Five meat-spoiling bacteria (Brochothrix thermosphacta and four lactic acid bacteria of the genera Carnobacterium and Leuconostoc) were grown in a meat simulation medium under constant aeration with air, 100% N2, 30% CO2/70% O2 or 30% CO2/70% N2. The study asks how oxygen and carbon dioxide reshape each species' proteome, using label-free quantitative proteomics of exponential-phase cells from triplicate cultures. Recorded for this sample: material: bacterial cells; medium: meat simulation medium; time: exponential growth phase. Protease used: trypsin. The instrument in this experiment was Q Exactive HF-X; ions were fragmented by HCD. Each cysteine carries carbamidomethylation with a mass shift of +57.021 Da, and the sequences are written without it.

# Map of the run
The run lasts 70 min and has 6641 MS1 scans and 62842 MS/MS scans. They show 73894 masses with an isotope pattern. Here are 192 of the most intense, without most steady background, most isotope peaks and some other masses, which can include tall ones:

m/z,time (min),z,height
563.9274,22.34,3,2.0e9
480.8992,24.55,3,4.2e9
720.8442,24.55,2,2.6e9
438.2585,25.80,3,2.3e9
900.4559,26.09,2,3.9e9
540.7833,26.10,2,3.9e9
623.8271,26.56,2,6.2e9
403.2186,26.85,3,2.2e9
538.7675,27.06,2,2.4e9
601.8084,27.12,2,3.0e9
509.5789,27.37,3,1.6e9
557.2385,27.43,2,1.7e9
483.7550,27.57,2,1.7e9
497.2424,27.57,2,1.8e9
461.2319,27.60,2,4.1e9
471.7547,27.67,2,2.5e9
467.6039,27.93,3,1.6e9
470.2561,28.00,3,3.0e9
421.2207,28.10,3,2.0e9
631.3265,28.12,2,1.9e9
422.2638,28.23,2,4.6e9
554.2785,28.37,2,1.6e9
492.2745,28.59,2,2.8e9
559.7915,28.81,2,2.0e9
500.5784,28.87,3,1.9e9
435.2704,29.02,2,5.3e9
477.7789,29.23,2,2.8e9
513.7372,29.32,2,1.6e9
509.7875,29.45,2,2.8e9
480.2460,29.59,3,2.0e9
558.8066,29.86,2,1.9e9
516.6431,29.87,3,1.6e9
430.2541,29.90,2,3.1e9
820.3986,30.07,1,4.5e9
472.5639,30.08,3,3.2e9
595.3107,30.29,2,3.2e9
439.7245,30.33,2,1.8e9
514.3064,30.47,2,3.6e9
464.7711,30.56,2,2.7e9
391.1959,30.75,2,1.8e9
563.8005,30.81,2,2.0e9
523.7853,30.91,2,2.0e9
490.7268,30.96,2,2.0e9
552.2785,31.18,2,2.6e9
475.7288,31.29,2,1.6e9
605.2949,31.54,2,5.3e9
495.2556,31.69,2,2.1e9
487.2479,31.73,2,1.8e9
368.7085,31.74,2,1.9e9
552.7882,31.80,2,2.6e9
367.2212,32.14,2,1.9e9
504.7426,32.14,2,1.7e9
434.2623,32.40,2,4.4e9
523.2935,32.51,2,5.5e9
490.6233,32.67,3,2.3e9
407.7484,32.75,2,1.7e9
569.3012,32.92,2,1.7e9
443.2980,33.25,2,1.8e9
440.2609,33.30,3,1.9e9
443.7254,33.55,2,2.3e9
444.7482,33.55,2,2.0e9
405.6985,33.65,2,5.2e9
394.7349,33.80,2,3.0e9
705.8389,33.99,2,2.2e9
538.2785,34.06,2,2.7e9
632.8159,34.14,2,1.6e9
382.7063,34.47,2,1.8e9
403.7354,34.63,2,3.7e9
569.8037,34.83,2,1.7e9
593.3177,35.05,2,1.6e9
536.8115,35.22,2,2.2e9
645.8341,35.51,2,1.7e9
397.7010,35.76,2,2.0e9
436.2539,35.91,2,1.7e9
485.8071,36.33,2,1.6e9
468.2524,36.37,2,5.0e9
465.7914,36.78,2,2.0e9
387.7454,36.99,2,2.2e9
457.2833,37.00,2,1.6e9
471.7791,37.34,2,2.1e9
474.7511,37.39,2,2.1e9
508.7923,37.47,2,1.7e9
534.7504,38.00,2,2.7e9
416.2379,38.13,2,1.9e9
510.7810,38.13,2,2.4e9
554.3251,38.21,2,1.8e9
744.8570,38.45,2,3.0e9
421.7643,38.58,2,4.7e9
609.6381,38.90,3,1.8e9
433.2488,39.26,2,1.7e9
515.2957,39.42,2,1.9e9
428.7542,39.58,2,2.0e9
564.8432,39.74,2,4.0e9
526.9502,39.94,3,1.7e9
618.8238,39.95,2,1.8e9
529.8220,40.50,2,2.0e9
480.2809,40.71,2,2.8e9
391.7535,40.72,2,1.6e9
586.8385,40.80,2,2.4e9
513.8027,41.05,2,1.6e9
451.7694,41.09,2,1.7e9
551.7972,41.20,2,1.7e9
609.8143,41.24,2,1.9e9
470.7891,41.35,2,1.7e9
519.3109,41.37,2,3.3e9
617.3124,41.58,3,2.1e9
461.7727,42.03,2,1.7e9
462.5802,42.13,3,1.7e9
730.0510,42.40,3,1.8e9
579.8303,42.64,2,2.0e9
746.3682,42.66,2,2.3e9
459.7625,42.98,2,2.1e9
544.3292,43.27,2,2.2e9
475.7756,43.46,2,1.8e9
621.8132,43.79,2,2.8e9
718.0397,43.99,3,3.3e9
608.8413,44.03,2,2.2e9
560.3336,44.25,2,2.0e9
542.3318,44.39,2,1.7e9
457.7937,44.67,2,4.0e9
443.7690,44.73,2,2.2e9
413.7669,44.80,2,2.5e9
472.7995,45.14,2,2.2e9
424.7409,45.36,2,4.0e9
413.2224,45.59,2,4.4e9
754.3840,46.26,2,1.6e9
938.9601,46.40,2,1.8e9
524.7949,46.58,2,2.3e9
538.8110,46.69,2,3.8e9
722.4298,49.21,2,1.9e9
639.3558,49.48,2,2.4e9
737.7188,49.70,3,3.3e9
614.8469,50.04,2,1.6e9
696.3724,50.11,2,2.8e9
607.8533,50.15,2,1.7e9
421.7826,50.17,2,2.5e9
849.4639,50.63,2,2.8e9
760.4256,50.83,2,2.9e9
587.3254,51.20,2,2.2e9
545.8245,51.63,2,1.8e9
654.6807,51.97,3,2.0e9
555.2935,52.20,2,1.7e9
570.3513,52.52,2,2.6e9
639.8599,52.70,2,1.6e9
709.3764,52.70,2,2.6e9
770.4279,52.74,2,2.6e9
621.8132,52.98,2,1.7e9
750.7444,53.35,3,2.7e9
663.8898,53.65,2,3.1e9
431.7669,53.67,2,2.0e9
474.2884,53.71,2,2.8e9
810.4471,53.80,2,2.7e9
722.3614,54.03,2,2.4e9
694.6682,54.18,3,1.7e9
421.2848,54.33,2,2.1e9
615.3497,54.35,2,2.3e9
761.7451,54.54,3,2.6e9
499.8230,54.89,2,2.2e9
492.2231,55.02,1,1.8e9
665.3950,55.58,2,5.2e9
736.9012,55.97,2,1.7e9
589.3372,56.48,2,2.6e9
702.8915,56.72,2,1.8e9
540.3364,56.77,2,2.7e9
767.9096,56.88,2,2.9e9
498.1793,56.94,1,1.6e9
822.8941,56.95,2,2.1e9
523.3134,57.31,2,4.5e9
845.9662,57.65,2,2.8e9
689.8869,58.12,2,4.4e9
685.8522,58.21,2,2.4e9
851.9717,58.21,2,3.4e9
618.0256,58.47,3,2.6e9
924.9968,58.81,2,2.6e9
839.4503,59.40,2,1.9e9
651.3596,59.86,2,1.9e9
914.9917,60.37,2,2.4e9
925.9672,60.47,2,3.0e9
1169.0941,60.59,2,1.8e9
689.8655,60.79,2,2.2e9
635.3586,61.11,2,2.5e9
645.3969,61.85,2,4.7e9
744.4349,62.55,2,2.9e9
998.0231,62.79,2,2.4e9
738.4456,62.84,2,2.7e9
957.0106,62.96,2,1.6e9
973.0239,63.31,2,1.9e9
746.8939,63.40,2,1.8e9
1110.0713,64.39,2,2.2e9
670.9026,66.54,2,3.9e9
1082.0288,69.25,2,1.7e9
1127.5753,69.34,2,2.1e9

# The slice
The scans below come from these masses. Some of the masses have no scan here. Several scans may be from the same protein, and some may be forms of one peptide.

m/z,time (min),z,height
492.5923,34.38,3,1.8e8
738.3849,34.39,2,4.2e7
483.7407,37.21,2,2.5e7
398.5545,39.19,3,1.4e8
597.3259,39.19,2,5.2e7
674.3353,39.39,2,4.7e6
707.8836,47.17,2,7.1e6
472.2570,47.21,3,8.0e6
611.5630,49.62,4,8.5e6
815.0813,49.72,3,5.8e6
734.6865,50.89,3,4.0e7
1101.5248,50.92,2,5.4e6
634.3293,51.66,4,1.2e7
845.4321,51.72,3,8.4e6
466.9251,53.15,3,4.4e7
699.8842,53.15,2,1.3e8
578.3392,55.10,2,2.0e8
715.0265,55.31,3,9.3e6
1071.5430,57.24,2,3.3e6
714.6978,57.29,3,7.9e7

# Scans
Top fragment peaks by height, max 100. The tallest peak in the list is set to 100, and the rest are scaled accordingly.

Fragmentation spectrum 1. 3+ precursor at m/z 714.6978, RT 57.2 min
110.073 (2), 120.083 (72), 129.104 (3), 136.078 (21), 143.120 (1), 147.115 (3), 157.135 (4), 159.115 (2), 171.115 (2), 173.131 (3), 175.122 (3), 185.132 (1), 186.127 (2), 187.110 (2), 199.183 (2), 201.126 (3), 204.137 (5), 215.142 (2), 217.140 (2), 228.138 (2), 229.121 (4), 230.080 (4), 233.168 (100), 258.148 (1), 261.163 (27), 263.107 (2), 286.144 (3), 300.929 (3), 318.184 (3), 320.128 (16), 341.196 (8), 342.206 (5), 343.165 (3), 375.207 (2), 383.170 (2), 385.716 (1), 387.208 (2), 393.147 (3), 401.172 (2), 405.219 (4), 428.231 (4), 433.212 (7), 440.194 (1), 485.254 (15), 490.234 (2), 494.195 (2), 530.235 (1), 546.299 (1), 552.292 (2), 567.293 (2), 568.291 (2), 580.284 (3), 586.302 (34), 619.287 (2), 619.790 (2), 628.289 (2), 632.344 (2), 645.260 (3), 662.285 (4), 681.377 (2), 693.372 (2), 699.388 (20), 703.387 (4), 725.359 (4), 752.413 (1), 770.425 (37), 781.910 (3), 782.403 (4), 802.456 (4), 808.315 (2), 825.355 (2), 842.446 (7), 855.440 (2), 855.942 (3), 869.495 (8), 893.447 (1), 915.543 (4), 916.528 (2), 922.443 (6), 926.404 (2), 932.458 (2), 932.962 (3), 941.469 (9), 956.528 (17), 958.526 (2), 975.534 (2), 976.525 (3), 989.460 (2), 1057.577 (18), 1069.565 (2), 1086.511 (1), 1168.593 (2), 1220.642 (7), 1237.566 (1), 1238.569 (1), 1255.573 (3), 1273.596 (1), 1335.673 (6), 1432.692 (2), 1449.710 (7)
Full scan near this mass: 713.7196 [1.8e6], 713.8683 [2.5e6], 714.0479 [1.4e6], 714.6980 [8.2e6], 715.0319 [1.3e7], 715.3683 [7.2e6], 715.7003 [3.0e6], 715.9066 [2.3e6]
Marked peaks:
147.12 y1
204.14 y2
341.20 y3
428.23 y4
485.25 y5
586.30 y6
699.39 y7
770.43 y8
385.72 y8^2
869.50 y9
956.53 y10
1057.58 y11
1220.64 y12
1335.67 y13
1449.71 y14
725.36 y14^2
781.91 y15^2
855.44 y16^2
941.47 y18^2
261.16 b2
318.18 b3
433.21 b4
580.28 b5
693.37 b6
922.44 b8
1273.60 b11
129.10 y1-H2O
186.13 y2-H2O
187.11 y2-NH3
568.29 y6-H2O
681.38 y7-H2O
752.41 y8-H2O
1432.69 y14-NH3
932.46 y18-H2O^2
1255.57 b11-H2O
233.17 a2
405.22 a4
552.29 a5
143.12 int. IG-CO
157.14 int. AI-CO
171.12 int. IG
185.13 int. AI
215.14 int. IT
228.14 int. LN
230.08 int. ND
258.15 int. SVA
263.11 int. DF
286.14 int. IGD
320.13 int. GDF
343.17 int. LND
375.21 int. FLN
383.17 int. TGSH
393.15 int. NDY
490.23 int. DFLN
494.20 int. NDYT
110.07 immonium H
120.08 immonium F
136.08 immonium Y
855.94 y16^2 isotope
932.96 y18-H2O^2 isotope
Match: FIGDFLNDYTSVAITGSHGK
Confidence: near certain

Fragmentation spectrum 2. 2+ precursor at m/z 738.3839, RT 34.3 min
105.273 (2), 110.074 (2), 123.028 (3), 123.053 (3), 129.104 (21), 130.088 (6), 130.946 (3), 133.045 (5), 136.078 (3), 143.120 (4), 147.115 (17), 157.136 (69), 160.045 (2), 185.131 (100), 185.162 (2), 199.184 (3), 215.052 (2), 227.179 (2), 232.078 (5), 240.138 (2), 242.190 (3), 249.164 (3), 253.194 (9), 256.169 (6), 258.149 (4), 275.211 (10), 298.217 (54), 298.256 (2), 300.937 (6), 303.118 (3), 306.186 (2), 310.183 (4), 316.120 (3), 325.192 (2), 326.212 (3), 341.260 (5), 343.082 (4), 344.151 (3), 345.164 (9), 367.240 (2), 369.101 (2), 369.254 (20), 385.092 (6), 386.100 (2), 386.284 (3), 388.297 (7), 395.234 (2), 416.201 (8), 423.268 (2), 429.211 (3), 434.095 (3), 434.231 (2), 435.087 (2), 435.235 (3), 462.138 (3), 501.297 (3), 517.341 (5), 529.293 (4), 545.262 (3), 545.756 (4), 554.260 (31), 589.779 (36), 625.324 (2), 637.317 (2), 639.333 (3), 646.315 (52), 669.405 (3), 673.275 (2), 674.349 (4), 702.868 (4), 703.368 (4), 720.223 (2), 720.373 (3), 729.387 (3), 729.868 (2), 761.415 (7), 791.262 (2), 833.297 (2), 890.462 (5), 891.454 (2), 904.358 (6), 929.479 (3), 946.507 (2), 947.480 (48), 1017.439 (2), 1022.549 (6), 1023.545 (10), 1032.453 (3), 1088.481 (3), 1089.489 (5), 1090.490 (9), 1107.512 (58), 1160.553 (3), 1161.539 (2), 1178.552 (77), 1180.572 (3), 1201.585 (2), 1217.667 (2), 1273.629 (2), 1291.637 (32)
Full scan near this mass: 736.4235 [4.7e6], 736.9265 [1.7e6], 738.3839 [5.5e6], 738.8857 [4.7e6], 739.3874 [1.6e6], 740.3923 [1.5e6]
Marked peaks:
147.12 y1
275.21 y2
388.30 y3
517.34 y4
761.42 y6
890.46 y7
947.48 y8
1107.51 y9
554.26 y9^2
1178.55 y10
589.78 y10^2
1291.64 y11
702.87 y12^2
185.13 b2
298.22 b3
369.25 b4
1088.48 b10
129.10 y1-H2O
130.09 y1-NH3
1090.49 y9-NH3
1273.63 y11-H2O
637.32 y11-H2O^2
157.14 a2
341.26 a4
729.87 p-NH3^2
199.18 int. II-CO
227.18 int. II
232.08 int. AC
242.19 int. LK
345.16 int. IAC
462.14 int. CGED
133.05 immonium C(cam)
703.37 y12^2 isotope
Match: AIIACGEDEELKK
Confidence: near certain

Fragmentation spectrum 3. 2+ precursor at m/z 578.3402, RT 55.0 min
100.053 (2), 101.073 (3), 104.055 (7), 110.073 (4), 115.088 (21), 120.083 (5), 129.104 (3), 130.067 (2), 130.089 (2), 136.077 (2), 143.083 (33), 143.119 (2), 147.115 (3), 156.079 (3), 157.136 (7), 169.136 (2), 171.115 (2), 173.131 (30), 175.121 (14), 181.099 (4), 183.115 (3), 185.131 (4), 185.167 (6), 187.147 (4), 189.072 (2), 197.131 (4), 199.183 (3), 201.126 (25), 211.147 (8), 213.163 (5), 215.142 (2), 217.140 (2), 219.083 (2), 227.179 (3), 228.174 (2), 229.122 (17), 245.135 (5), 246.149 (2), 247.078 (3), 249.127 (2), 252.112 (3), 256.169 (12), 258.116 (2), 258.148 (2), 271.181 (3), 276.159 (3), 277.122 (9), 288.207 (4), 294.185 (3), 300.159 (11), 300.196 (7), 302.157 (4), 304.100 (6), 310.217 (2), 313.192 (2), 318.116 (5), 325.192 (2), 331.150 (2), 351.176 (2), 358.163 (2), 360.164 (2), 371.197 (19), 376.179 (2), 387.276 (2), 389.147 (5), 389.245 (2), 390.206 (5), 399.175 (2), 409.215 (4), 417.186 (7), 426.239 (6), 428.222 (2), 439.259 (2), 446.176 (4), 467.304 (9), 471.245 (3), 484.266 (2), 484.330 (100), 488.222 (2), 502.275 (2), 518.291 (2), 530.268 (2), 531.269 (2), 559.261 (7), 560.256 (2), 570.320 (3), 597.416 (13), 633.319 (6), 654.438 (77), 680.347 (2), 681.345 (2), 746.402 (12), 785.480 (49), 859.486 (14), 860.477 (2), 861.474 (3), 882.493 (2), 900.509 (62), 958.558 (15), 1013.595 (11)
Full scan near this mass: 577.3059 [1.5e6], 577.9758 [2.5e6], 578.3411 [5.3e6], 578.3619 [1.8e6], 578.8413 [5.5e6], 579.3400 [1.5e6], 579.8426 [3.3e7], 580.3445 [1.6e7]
Marked peaks:
175.12 y1
288.21 y2
387.28 y3
484.33 y4
597.42 y5
654.44 y6
785.48 y7
900.51 y8
1013.60 y9
143.08 b2
256.17 b3
371.20 b4
559.26 b6
271.18 y2-NH3
467.30 y4-NH3
882.49 y8-H2O
115.09 a2
228.17 a3
531.27 a6
143.12 int. GI-CO
157.14 int. AL-CO
169.14 int. PV-CO
171.12 int. GI
185.13 int. AL
185.17 int. VI-CO
189.07 int. MG
197.13 int. PV
201.13 int. LD-CO
211.15 int. IP
213.16 int. VI
219.08 int. DM-CO
229.12 int. LD
247.08 int. DM
300.16 int. ALD
302.16 int. MGI
304.10 int. DMG
310.22 int. IPV
360.16 int. LDM
417.19 int. LDMG
104.06 immonium M
Match: AALDMGIPVIR
Confidence: near certain

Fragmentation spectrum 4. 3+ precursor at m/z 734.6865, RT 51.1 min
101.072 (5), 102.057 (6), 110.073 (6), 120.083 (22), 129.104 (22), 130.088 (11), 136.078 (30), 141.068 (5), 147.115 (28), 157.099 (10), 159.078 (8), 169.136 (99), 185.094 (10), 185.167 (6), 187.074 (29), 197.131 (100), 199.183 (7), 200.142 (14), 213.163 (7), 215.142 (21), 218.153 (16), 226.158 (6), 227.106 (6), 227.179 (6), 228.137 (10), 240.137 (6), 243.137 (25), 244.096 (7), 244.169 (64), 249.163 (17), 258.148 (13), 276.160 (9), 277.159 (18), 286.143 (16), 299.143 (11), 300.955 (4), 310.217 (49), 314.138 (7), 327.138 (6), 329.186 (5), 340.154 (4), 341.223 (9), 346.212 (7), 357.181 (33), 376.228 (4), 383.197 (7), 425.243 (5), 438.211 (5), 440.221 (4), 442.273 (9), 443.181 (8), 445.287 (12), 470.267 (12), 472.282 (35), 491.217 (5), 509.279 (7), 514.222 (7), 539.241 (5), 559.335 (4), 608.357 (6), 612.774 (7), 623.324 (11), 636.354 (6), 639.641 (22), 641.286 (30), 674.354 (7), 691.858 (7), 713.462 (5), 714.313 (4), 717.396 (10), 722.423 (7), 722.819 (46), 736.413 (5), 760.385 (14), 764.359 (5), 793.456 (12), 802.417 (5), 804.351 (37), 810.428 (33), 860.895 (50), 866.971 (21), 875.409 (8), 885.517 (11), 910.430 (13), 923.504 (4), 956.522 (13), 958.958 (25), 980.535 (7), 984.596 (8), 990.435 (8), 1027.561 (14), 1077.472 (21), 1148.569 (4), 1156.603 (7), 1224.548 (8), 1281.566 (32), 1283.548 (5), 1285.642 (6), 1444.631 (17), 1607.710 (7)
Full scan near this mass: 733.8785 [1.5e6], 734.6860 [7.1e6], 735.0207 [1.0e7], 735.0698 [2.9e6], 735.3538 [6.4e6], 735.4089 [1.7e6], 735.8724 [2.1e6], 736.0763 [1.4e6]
Marked peaks:
147.12 y1
218.15 y2
346.21 y3
509.28 y4
623.32 y5
760.39 y6
875.41 y7
438.21 y7^2
990.44 y8
1077.47 y9
539.24 y9^2
1224.55 y10
612.77 y10^2
1281.57 y11
641.29 y11^2
1444.63 y12
722.82 y12^2
1607.71 y13
804.35 y13^2
860.90 y14^2
910.43 y15^2
958.96 y16^2
639.64 y16^3
187.07 b2
286.14 b3
383.20 b4
129.10 y1-H2O
130.09 y1-NH3
200.14 y2-H2O
329.19 y3-NH3
714.31 y12-NH3^2
159.08 a2
258.15 a3
310.22 int. PVL
376.23 int. VLY
440.22 int. LYY
101.07 immonium Q
110.07 immonium H
120.08 immonium F
136.08 immonium Y
Match: ADVPVLYYGFSDDHNYQAK
Confidence: near certain
Probable second peptide in the scan: SPEEAYAYLEAVK, 2+, precursor 735.37. Ions: b2 185.09, b3 314.14, b4 443.18, b5 514.22, y6 722.42, y7 793.46, y8 956.52, y9 1027.56, y10 1156.60, y11 1285.64

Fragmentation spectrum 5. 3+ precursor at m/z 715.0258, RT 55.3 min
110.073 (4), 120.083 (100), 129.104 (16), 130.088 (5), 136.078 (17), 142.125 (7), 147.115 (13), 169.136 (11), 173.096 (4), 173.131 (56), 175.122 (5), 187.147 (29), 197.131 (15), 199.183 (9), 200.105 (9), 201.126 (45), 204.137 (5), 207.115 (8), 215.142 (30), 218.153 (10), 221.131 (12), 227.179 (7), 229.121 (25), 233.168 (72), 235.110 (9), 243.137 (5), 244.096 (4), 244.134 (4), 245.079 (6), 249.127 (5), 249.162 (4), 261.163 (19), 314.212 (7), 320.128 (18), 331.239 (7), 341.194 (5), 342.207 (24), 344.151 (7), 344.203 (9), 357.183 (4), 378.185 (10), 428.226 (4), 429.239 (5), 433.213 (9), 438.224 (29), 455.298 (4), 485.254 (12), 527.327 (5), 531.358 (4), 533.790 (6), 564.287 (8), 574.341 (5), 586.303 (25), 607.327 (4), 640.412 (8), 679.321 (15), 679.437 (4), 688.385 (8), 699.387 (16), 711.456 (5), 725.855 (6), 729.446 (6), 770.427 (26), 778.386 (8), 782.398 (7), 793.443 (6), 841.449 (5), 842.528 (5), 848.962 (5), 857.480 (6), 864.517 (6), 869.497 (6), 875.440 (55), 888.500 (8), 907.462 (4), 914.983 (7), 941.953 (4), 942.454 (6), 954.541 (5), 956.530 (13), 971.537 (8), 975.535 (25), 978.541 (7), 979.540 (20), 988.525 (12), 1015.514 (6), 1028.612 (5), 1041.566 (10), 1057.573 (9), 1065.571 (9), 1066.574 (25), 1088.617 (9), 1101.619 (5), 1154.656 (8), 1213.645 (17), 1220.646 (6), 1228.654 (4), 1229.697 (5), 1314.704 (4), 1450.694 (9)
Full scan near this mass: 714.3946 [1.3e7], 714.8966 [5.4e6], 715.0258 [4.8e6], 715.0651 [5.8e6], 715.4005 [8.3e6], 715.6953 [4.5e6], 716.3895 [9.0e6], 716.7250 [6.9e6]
Relative to scan 1, the neutral mass is about 0.98 Da heavier. Recurring here: that scan's y5, y6, y7, y8, y9, y10, y11 and y12. Shifted by that mass, divided by the ion's charge: that scan's y14 to 1450.69, y14^2 to 725.86, y15^2 to 782.40, y18^2 to 941.95.
Marked peaks:
147.12 y1
204.14 y2
341.19 y3
428.23 y4
485.25 y5
586.30 y6
699.39 y7
770.43 y8
869.50 y9
956.53 y10
1057.57 y11
1220.65 y12
1450.69 y14
725.86 y14^2
782.40 y15^2
941.95 y18^2
261.16 b2
433.21 b4
129.10 y1-H2O
130.09 y1-NH3
233.17 a2
320.13 int. GDF
344.15 int. LN[Deamidated]D
110.07 immonium H
120.08 immonium F
136.08 immonium Y
942.45 y18^2 isotope
Match: FIGDFLN[Deamidated]DYTSVAITGSHGK
Confidence: near certain

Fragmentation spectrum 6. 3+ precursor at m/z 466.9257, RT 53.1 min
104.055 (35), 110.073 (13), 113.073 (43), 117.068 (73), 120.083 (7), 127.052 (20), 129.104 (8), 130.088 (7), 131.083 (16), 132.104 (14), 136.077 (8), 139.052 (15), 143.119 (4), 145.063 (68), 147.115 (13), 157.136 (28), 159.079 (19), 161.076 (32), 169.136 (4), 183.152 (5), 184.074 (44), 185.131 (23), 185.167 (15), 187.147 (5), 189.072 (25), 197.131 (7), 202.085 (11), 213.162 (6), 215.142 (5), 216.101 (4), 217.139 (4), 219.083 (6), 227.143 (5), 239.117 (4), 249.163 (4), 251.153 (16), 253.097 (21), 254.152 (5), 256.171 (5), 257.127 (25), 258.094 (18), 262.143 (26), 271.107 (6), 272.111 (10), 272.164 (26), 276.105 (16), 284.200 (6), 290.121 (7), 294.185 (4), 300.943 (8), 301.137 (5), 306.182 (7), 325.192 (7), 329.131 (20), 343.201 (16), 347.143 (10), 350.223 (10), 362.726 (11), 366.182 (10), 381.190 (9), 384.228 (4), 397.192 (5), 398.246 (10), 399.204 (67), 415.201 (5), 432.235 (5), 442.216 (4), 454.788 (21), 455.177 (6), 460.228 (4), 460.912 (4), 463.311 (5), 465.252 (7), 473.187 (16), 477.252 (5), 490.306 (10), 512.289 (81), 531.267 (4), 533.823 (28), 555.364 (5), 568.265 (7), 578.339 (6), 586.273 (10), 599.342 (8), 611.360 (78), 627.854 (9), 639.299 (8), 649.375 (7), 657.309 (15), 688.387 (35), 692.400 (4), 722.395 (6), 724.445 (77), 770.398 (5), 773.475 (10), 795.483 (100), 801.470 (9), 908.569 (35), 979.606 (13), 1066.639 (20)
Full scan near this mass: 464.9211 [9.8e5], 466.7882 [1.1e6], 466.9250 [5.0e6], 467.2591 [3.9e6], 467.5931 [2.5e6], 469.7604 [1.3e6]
Marked peaks:
147.12 y1
262.14 y2
399.20 y3
512.29 y4
611.36 y5
306.18 y5^2
724.45 y6
362.73 y6^2
795.48 y7
398.25 y7^2
908.57 y8
454.79 y8^2
979.61 y9
490.31 y9^2
1066.64 y10
533.82 y10^2
599.34 y11^2
627.85 y12^2
145.06 b2
202.09 b3
129.10 y1-H2O
130.09 y1-NH3
381.19 y3-H2O
127.05 b2-H2O
184.07 b3-H2O
473.19 b6-H2O
586.27 b7-H2O
657.31 b8-H2O
770.40 b9-H2O
117.07 a2
131.08 int. SA-CO
157.14 int. AL-CO
159.08 int. SA
161.08 int. GM-CO
185.13 int. AL
185.17 int. LV-CO
189.07 int. GM
213.16 int. LV
219.08 int. MS
251.15 int. LH
253.10 int. HD
254.15 int. SAL-H2O
256.17 int. ALA
258.09 int. SGM-H2O
272.11 int. MSA-H2O
272.16 int. SAL
276.11 int. SGM
284.20 int. ALV
290.12 int. MSA
343.20 int. SALA
347.14 int. GMSA
350.22 int. VLH
366.18 int. LHD
463.31 int. LVLH
465.25 int. VLHD
104.06 immonium M
110.07 immonium H
Match: GSGMSALALVLHDK
Confidence: near certain

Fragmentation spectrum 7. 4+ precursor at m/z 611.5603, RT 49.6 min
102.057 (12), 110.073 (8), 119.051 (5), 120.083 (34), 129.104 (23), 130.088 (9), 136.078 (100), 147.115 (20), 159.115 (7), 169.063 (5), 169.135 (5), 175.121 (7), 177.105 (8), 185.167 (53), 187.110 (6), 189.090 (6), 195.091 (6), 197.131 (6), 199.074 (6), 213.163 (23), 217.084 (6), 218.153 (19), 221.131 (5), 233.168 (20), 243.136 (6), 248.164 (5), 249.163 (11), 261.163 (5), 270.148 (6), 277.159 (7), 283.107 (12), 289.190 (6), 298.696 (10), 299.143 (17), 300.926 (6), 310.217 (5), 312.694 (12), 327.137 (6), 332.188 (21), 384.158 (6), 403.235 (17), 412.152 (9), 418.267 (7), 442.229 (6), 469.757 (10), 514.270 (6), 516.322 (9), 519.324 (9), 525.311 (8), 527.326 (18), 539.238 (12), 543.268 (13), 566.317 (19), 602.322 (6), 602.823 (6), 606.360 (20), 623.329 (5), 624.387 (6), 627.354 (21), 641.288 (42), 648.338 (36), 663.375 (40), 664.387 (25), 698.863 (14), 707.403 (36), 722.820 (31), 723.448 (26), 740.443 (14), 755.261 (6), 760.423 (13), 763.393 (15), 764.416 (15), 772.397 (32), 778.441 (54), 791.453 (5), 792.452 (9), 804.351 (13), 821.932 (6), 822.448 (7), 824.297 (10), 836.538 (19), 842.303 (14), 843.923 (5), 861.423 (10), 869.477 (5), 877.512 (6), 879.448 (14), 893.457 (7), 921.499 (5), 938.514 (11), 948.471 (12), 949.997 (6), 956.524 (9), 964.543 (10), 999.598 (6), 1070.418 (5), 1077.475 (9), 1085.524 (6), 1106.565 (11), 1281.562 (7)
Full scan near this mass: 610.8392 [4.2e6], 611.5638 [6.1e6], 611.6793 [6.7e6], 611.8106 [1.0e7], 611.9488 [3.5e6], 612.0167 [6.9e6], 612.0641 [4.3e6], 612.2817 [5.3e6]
Relative to scan 4, this peptide measures about 241.17 Da heavier. The peaks in common include scan 4's y2, y5, y9, y9^2, y11, y11^2, y12^2 and y13^2. Moved by the same mass: scan 4's b3 to 527.33 (b5 here).
Marked peaks:
147.12 y1
218.15 y2
623.33 y5
1077.48 y9
539.24 y9^2
1281.56 y11
641.29 y11^2
722.82 y12^2
804.35 y13^2
527.33 b5
312.69 b6^2
723.45 b7
836.54 b8
999.60 b9
129.10 y1-H2O
130.09 y1-NH3
310.22 int. PVL
384.16 int. YYG
110.07 immonium H
120.08 immonium F
136.08 immonium Y
Match: LKADVPVLYYGFSDDHNYQAK
Confidence: very likely
Probable second peptide in the scan: ANKAELIESVATSTGLTK, 3+, precursor 611.68. Ions: y2 248.16, b5 514.27, y5 519.32, b6 627.35, y7 707.40, b7 740.44, y8 778.44, y9 877.51, b9 956.52, y10 964.54

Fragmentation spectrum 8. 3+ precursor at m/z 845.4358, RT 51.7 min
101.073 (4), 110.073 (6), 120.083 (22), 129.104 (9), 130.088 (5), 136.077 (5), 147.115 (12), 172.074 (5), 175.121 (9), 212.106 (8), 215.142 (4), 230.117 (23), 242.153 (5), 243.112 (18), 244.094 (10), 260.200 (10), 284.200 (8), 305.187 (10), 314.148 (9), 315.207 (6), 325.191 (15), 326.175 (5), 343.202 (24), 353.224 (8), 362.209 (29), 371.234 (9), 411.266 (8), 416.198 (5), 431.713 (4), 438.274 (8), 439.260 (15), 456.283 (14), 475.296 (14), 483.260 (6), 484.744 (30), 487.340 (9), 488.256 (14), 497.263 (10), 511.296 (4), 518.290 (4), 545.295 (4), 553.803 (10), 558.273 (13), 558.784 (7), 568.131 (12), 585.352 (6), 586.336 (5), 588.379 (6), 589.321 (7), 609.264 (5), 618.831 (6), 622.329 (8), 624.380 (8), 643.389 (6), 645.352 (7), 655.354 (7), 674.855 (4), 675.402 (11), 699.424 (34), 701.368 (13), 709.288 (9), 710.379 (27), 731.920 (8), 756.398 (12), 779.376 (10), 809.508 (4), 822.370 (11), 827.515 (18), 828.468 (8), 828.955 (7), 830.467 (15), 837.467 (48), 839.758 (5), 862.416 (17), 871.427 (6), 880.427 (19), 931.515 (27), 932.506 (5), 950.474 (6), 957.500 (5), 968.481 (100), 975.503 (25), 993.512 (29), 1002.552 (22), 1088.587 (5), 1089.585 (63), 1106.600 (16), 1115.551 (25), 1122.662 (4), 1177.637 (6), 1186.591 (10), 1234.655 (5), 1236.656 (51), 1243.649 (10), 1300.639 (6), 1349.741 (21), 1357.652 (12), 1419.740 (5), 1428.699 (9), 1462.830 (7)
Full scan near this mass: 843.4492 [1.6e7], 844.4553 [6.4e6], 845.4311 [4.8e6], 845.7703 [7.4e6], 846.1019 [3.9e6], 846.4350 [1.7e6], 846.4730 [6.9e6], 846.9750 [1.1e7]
Marked peaks:
147.12 y1
260.20 y2
518.29 y4
655.35 y5
756.40 y6
871.43 y7
968.48 y8
484.74 y8^2
1115.55 y9
558.27 y9^2
1186.59 y10
1300.64 y11
1357.65 y12
1428.70 y13
244.09 b2
779.38 b7
880.43 b8
993.51 b9
497.26 b9^2
1106.60 b10
553.80 b10^2
1177.64 b11
589.32 b11^2
1234.66 b12
674.86 b13^2
1419.74 b14
710.38 b14^2
129.10 y1-H2O
130.09 y1-NH3
371.23 y3-H2O
950.47 y8-H2O
862.42 b8-H2O
431.71 b8-H2O^2
975.50 b9-H2O
488.26 b9-H2O^2
1088.59 b10-H2O
545.30 b10-NH3^2
701.37 b14-H2O^2
839.76 p-NH3^3
172.07 int. GN
215.14 int. LT
242.15 int. IAG
243.11 int. AGN
314.15 int. AGNA
709.29 int. PDTHEE
110.07 immonium H
120.08 immonium F
Match: ENIHDGLTIIAGNAFPDTHEEIK
Confidence: near certain

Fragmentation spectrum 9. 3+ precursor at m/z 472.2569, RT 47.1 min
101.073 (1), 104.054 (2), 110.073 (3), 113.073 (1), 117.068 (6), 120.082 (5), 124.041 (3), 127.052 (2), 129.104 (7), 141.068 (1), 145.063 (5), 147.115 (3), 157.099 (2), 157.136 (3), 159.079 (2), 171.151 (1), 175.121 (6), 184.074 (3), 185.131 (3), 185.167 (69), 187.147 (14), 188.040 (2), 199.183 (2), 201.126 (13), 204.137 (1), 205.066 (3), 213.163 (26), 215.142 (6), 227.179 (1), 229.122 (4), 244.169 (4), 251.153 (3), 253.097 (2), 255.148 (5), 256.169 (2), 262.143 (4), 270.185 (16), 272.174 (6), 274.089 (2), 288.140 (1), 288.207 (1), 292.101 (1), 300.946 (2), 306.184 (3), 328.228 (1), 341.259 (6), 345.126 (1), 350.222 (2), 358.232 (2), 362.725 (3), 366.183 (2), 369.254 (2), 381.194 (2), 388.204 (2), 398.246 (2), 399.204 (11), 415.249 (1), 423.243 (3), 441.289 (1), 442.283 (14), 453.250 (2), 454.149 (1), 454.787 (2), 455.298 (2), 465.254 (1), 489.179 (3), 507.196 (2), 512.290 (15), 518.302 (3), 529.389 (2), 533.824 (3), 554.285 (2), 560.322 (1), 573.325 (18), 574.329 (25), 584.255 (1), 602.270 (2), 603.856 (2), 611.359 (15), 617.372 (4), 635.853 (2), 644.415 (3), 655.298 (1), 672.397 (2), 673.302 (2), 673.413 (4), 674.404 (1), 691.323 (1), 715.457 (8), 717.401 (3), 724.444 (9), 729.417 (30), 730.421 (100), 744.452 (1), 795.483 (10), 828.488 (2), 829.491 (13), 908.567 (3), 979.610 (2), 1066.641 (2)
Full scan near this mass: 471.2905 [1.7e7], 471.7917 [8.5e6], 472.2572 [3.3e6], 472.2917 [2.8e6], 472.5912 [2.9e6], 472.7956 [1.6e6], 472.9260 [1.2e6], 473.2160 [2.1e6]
Relative to scan 6, this peptide measures about 15.99 Da heavier. Recurring here: scan 6's y6^2, y7, y7^2, y8, y8^2, y9, y10 and y10^2. Shifted by that mass, divided by the ion's charge: that scan's y12^2 to 635.85.
Marked peaks:
147.12 y1
262.14 y2
399.20 y3
512.29 y4
611.36 y5
306.18 y5^2
724.44 y6
362.73 y6^2
795.48 y7
398.25 y7^2
908.57 y8
454.79 y8^2
979.61 y9
1066.64 y10
533.82 y10^2
635.85 y12^2
453.25 y13^3
145.06 b2
507.20 b6
691.32 b8
129.10 y1-H2O
381.19 y3-H2O
603.86 y12-CH4SO^2
127.05 b2-H2O
184.07 b3-H2O
489.18 b6-H2O
602.27 b7-H2O
673.30 b8-H2O
117.07 a2
104.05 immonium M
110.07 immonium H
Match: GSGM[Oxidation]SALALVLHDK
Confidence: near certain
Probable second peptide in the scan: IVGVMGIPR, 2+, precursor 471.29. Ions: y1 175.12, b2 213.16, b3 270.19, y2 272.17, b4 369.25, y4 442.28, y5 573.33, y6 672.40, y7 729.42, y8 828.49

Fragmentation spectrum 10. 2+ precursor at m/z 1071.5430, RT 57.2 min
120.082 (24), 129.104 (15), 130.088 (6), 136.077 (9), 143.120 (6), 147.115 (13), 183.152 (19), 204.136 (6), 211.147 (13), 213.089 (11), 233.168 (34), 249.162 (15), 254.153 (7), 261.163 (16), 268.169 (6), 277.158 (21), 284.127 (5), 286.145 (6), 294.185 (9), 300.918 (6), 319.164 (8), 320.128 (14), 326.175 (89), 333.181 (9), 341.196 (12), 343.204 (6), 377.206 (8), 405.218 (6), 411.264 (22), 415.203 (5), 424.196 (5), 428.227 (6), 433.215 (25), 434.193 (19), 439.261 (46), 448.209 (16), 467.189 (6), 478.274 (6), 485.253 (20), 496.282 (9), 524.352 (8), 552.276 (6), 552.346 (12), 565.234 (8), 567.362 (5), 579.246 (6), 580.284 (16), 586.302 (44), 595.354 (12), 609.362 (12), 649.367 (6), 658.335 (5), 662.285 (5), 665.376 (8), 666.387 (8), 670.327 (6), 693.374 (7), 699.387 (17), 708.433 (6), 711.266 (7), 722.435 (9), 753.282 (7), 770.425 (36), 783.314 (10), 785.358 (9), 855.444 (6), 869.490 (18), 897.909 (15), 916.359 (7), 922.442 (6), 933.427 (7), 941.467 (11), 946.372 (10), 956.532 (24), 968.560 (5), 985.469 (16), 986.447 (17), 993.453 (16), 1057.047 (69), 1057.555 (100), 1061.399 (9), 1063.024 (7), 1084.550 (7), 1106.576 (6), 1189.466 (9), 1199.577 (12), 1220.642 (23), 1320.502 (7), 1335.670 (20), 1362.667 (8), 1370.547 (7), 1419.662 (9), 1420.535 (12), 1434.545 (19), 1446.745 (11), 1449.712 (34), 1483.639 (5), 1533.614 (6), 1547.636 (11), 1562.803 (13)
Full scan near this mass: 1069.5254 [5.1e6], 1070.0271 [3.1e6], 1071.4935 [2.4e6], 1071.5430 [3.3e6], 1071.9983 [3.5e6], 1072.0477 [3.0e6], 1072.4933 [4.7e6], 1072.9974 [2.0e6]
Same neutral mass as scan 1, at another charge and at about the same time. Shared peaks include scan 1's y8, y9, y10, y12, y13, y14, y16^2 and y18^2.
Marked peaks:
147.12 y1
204.14 y2
341.20 y3
428.23 y4
485.25 y5
586.30 y6
699.39 y7
770.43 y8
869.49 y9
956.53 y10
1220.64 y12
1335.67 y13
1449.71 y14
1562.80 y15
855.44 y16^2
941.47 y18^2
261.16 b2
433.22 b4
580.28 b5
693.37 b6
922.44 b8
129.10 y1-H2O
130.09 y1-NH3
415.20 b4-H2O
233.17 a2
405.22 a4
665.38 a6
1063.02 p-NH3^2
286.15 int. IGD
320.13 int. GDF
343.20 int. AITG
120.08 immonium F
136.08 immonium Y
Match: FIGDFLNDYTSVAITGSHGK
Confidence: near certain
Probable second peptide in the scan: GVPLDIINMQDYGM[Oxidation]MNGEK, 2+, precursor 1071.00. Ions: b3 254.15, y3 333.18, b6 595.35, b7 708.43

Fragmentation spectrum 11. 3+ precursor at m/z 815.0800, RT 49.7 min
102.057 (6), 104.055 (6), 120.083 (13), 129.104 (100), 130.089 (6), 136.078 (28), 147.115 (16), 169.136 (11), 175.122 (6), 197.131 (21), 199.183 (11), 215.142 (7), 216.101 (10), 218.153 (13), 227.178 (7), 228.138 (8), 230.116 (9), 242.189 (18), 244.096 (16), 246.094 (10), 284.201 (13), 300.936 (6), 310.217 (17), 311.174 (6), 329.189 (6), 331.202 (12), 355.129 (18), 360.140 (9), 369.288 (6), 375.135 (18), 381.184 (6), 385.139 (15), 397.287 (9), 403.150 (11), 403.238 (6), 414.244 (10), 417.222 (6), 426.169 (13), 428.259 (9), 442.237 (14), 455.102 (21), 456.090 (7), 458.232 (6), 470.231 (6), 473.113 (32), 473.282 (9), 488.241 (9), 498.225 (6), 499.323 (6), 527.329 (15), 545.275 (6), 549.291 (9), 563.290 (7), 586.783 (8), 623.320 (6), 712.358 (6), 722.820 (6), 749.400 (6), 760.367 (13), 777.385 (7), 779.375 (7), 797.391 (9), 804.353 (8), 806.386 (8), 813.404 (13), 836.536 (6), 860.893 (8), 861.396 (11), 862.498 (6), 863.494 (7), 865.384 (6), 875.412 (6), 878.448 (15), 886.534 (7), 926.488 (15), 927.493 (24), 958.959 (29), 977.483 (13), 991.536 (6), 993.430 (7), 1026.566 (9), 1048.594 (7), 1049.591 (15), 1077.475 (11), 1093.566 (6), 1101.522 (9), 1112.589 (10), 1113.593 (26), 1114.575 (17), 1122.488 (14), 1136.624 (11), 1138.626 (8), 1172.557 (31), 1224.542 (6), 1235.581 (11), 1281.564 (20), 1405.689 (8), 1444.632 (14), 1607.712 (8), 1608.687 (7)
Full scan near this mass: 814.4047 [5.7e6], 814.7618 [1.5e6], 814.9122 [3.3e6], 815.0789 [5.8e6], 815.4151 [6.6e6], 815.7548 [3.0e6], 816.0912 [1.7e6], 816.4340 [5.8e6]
The same neutral mass as scan 7, at another charge and at about the same time. Shared peaks include scan 7's b8, y1, y2, y5, y9, y11, y12^2 and y13^2.
Marked peaks:
147.12 y1
218.15 y2
623.32 y5
875.41 y7
1077.48 y9
1224.54 y10
1281.56 y11
1444.63 y12
722.82 y12^2
1607.71 y13
804.35 y13^2
860.89 y14^2
958.96 y16^2
1101.52 y19^2
777.39 y20^3
242.19 b2
428.26 b4
527.33 b5
836.54 b8
129.10 y1-H2O
130.09 y1-NH3
329.19 y3-NH3
310.22 int. PVL
473.28 int. PVLY
120.08 immonium F
136.08 immonium Y
861.40 y14^2 isotope
Match: LKADVPVLYYGFSDDHNYQAK
Confidence: near certain
Probable second peptide in the scan: EGTDISVITYGAM[Oxidation]VR, 2+, precursor 814.42. Ions: y1 175.12, b4 403.15, y5 549.29, y6 712.36, y7 813.40, y8 926.49, y10 1112.59

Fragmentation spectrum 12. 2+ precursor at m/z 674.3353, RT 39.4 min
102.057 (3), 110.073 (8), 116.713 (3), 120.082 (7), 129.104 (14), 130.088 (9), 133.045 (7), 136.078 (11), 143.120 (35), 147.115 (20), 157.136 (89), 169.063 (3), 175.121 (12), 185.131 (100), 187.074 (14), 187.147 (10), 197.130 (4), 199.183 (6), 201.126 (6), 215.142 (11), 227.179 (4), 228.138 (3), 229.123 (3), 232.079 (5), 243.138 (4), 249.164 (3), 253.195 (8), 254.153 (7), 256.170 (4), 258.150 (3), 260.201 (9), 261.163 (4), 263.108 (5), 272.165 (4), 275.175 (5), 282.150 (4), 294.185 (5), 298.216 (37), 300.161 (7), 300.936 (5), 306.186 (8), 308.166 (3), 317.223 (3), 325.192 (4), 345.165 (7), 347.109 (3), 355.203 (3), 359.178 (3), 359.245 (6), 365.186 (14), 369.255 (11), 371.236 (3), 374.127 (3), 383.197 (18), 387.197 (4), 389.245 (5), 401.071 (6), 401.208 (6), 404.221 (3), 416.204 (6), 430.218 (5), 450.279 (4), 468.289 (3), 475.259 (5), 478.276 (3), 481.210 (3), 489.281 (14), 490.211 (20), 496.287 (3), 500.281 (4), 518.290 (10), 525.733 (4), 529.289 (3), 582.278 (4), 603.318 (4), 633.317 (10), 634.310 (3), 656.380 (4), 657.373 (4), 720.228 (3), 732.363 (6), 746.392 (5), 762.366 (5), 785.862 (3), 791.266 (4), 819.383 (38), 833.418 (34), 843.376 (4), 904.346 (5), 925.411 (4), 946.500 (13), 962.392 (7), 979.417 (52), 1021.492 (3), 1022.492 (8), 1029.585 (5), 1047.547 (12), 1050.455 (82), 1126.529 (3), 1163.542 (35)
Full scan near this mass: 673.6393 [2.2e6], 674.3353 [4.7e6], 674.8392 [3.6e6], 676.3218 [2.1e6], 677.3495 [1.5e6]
Against scan 2, the neutral mass is about 128.10 Da lighter. Shared peaks include that scan's b2, b3, b4 and y1. Moved by the same mass: scan 2's y3 to 260.20 (y2 here), y4 to 389.25 (y3 here), y6 to 633.32 (y5 here), y7 to 762.37 (y6 here), y8 to 819.38 (y7 here).
Marked peaks:
147.12 y1
260.20 y2
389.25 y3
518.29 y4
633.32 y5
762.37 y6
819.38 y7
979.42 y8
490.21 y8^2
1050.46 y9
525.73 y9^2
1163.54 y10
582.28 y10^2
185.13 b2
298.22 b3
369.26 b4
529.29 b5
129.10 y1-H2O
130.09 y1-NH3
371.24 y3-H2O
500.28 y4-H2O
962.39 y8-NH3
481.21 y8-H2O^2
157.14 a2
199.18 int. II-CO
215.14 int. EL-CO
227.18 int. II
232.08 int. AC
243.14 int. EL
345.17 int. IAC
347.11 int. CGE
374.13 int. EDE
102.06 immonium E
133.05 immonium C(cam)
Match: AIIACGEDEELK
Confidence: near certain
Probable second peptide in the scan: EGLTITEQAEQK, 2+, precursor 673.85. Ions: b2 187.07, y2 275.18, b3 300.16, b4 401.21, y3 404.22, y4 475.26, y5 603.32, y6 732.36, y8 946.50, y9 1047.55

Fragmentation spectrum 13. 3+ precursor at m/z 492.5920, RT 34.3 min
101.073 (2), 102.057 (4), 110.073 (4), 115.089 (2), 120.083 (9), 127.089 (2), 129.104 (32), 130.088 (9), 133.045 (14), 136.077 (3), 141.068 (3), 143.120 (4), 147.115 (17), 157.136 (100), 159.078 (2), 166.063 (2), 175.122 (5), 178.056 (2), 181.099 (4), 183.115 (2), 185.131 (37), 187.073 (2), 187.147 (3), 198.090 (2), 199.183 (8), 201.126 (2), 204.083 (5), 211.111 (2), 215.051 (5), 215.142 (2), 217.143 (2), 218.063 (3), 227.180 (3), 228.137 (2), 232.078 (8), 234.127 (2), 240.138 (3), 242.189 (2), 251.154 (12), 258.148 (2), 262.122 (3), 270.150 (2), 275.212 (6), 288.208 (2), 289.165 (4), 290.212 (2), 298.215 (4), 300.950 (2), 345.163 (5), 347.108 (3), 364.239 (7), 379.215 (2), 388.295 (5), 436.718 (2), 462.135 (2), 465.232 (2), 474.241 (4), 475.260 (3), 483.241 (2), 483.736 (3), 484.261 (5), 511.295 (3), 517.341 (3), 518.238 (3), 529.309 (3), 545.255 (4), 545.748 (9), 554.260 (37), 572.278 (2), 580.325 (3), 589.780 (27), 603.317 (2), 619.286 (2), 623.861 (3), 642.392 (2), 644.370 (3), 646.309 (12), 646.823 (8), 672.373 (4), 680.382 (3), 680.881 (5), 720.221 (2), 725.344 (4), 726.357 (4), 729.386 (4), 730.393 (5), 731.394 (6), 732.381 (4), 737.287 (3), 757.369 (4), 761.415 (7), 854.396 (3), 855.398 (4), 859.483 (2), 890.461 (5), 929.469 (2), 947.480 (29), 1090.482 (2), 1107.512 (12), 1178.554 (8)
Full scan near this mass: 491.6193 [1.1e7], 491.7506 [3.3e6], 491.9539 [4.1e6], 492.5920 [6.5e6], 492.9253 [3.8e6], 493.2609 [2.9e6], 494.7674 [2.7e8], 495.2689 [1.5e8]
The same neutral mass as scan 2, at another charge and at about the same time. Recurring here: that scan's y4, y6, y7, y8, y9, y9^2, y10 and y10^2.
Marked peaks:
147.12 y1
275.21 y2
388.30 y3
517.34 y4
761.42 y6
890.46 y7
947.48 y8
474.24 y8^2
1107.51 y9
554.26 y9^2
1178.55 y10
589.78 y10^2
185.13 b2
298.22 b3
129.10 y1-H2O
130.09 y1-NH3
929.47 y8-H2O
1090.48 y9-NH3
545.26 y9-H2O^2
545.75 y9-NH3^2
157.14 a2
159.08 int. GE-CO
187.07 int. GE
199.18 int. II-CO
204.08 int. AC-CO
218.06 int. CG
227.18 int. II
232.08 int. AC
242.19 int. LK
345.16 int. IAC
347.11 int. CGE
462.14 int. CGED
102.06 immonium E
133.05 immonium C(cam)
Match: AIIACGEDEELKK
Confidence: near certain

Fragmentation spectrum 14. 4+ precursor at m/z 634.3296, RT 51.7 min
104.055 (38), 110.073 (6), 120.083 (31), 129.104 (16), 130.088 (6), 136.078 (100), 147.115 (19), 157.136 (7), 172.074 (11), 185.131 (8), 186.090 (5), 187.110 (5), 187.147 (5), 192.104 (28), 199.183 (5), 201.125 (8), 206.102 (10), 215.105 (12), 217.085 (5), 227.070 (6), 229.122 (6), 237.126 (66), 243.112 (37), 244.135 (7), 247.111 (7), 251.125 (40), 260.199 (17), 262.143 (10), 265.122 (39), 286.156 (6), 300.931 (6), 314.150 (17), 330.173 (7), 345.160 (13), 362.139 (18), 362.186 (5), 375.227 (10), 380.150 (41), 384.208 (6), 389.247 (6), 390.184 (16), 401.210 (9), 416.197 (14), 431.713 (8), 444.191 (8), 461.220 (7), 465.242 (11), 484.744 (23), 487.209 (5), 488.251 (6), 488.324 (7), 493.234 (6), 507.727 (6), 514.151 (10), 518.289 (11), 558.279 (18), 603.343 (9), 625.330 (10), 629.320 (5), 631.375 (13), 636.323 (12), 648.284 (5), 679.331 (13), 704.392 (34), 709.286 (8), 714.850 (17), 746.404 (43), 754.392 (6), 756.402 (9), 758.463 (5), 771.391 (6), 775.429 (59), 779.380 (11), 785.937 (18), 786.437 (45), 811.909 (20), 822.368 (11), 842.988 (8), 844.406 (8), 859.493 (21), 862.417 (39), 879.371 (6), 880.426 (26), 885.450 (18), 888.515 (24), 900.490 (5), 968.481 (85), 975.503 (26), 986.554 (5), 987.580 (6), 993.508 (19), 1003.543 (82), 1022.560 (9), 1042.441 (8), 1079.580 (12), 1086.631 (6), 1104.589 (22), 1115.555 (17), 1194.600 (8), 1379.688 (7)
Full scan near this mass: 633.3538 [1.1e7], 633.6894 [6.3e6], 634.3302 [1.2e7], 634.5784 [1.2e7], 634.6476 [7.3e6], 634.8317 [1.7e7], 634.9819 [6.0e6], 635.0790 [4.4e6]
The same neutral mass as scan 8, in a different charge state and at about the same time. The peaks in common include scan 8's y1, y2, y4, y6, y8, y8^2, y9 and y9^2.
Marked peaks:
147.12 y1
260.20 y2
389.25 y3
518.29 y4
756.40 y6
968.48 y8
484.74 y8^2
1115.56 y9
558.28 y9^2
679.33 y12^2
714.85 y13^2
771.39 y14^2
779.38 b7
880.43 b8
993.51 b9
1194.60 b22^2
129.10 y1-H2O
130.09 y1-NH3
227.07 b2-NH3
648.28 b6-H2O
862.42 b8-H2O
431.71 b8-H2O^2
975.50 b9-H2O
488.25 b9-H2O^2
243.11 int. AGN
314.15 int. AGNA
390.18 int. GNAF
709.29 int. PDTHEE
110.07 immonium H
120.08 immonium F
Match: ENIHDGLTIIAGNAFPDTHEEIK
Confidence: near certain

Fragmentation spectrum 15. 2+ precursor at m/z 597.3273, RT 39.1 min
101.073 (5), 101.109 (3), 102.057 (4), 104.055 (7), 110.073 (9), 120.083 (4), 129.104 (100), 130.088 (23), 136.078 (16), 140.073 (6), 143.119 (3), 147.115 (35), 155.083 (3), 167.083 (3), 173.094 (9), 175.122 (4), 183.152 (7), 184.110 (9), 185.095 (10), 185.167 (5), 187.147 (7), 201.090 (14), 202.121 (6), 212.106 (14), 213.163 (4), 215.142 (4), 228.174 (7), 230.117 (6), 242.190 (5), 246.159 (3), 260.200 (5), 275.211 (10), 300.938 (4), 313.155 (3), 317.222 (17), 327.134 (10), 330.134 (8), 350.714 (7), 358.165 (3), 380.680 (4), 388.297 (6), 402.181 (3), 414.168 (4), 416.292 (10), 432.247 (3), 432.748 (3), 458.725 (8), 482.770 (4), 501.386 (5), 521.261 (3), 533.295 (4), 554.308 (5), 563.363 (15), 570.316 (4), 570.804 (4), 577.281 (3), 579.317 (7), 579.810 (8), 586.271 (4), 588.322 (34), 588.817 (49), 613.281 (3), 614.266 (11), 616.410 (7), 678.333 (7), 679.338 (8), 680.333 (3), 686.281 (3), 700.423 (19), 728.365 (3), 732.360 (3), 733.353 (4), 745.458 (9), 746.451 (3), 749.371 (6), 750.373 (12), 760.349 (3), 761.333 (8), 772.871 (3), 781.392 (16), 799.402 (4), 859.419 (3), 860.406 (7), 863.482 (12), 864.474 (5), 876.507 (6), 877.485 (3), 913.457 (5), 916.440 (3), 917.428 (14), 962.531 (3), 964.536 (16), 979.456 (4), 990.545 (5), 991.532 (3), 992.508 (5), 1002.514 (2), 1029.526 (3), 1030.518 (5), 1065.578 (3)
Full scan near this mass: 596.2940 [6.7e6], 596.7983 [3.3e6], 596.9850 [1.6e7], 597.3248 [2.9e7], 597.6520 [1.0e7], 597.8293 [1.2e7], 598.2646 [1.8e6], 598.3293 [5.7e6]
Marked peaks:
147.12 y1
260.20 y2
317.22 y3
416.29 y4
563.36 y5
700.42 y6
350.71 y6^2
863.48 y7
432.25 y7^2
964.54 y8
482.77 y8^2
1065.58 y9
533.30 y9^2
230.12 b2
129.10 y1-H2O
130.09 y1-NH3
242.19 y2-H2O
212.11 b2-H2O
313.16 b3-H2O
613.28 b5-H2O
614.27 b5-NH3
760.35 b6-H2O
761.33 b6-NH3
380.68 b6-H2O^2
859.42 b7-H2O
860.41 b7-NH3
916.44 b8-H2O
917.43 b8-NH3
458.73 b8-H2O^2
1029.53 b9-H2O
1030.52 b9-NH3
101.07 a1
202.12 a2
588.32 p-H2O^2
588.82 p-NH3^2
402.18 int. TYH
101.11 immonium K
110.07 immonium H
120.08 immonium F
136.08 immonium Y
Match: QTTYHFVGIK
Confidence: near certain
Probable second peptide in the scan: KVPNDSSANMEDILKK, 3+, precursor 596.98. Ions: b2 228.17, y2 275.21, y3 388.30, y5 616.41, b7 728.37, y6 745.46, b8 799.40, y8 990.55

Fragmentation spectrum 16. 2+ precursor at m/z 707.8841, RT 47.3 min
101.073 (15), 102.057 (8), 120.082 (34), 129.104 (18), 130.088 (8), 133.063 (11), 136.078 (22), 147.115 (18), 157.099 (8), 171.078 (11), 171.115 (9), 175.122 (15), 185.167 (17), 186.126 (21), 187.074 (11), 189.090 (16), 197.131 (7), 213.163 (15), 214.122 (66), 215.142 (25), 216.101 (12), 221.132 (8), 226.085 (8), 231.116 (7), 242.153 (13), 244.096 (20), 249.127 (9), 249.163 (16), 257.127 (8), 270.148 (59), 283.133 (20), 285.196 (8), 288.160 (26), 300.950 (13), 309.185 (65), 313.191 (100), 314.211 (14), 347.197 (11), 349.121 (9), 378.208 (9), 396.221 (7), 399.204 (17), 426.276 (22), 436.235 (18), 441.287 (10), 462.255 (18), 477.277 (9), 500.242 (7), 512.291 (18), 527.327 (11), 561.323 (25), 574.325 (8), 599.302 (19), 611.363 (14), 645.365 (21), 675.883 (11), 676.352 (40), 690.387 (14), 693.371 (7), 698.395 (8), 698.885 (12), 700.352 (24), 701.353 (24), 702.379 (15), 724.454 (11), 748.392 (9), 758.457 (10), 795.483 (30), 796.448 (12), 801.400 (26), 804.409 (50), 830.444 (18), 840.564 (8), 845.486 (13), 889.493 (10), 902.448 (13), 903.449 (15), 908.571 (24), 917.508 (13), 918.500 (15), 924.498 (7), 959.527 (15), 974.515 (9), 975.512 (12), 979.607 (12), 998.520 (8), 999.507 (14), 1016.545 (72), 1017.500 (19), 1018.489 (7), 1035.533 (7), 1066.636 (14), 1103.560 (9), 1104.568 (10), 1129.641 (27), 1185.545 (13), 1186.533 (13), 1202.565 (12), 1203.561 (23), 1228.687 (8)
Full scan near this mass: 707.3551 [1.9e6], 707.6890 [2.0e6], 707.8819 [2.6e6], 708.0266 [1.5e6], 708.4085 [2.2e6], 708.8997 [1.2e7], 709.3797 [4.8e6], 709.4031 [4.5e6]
Same neutral mass as scan 9, at another charge and at about the same time. Shared peaks include scan 9's y3, y4, y5, y6, y7, y8, y9 and y10.
Marked peaks:
147.12 y1
399.20 y3
512.29 y4
611.36 y5
724.45 y6
795.48 y7
908.57 y8
979.61 y9
1066.64 y10
349.12 b4
804.41 b9
1016.55 b11
129.10 y1-H2O
130.09 y1-NH3
675.88 p-CH4SO^2
698.89 p-H2O^2
Match: GSGM[Oxidation]SALALVLHDK
Confidence: very likely

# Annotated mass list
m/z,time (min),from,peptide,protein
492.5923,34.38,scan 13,AIIACGEDEELKK,murC
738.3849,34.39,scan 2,AIIACGEDEELKK,murC
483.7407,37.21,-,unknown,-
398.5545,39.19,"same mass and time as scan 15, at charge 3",QTTYHFVGIK,murC
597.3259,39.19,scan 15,QTTYHFVGIK,murC
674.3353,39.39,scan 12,AIIACGEDEELK,murC
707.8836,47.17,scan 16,GSGM[Oxidation]SALALVLHDK,murC
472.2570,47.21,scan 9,GSGM[Oxidation]SALALVLHDK,murC
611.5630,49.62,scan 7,LKADVPVLYYGFSDDHNYQAK,murC
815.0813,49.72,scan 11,LKADVPVLYYGFSDDHNYQAK,murC
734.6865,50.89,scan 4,ADVPVLYYGFSDDHNYQAK,murC
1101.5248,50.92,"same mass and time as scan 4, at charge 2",ADVPVLYYGFSDDHNYQAK,murC
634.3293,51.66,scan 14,ENIHDGLTIIAGNAFPDTHEEIK,murC
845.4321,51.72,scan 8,ENIHDGLTIIAGNAFPDTHEEIK,murC
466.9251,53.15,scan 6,GSGMSALALVLHDK,murC
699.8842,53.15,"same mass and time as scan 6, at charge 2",GSGMSALALVLHDK,murC
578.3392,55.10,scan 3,AALDMGIPVIR,murC
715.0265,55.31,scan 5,FIGDFLN[Deamidated]DYTSVAITGSHGK,murC
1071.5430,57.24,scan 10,FIGDFLNDYTSVAITGSHGK,murC
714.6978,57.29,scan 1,FIGDFLNDYTSVAITGSHGK,murC

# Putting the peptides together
- Scans 1, 2, 3, 4, 5, 6, 7, 8, 9, 10, 11, 12, 13, 14, 15 and 16: 9 peptides of UDP-N-acetylmuramate--L-alanine ligase (murC, A0AAW9K8G0). These scans cover residues 4-27, 59-92, 96-115 and 202-235 of its 443 residues.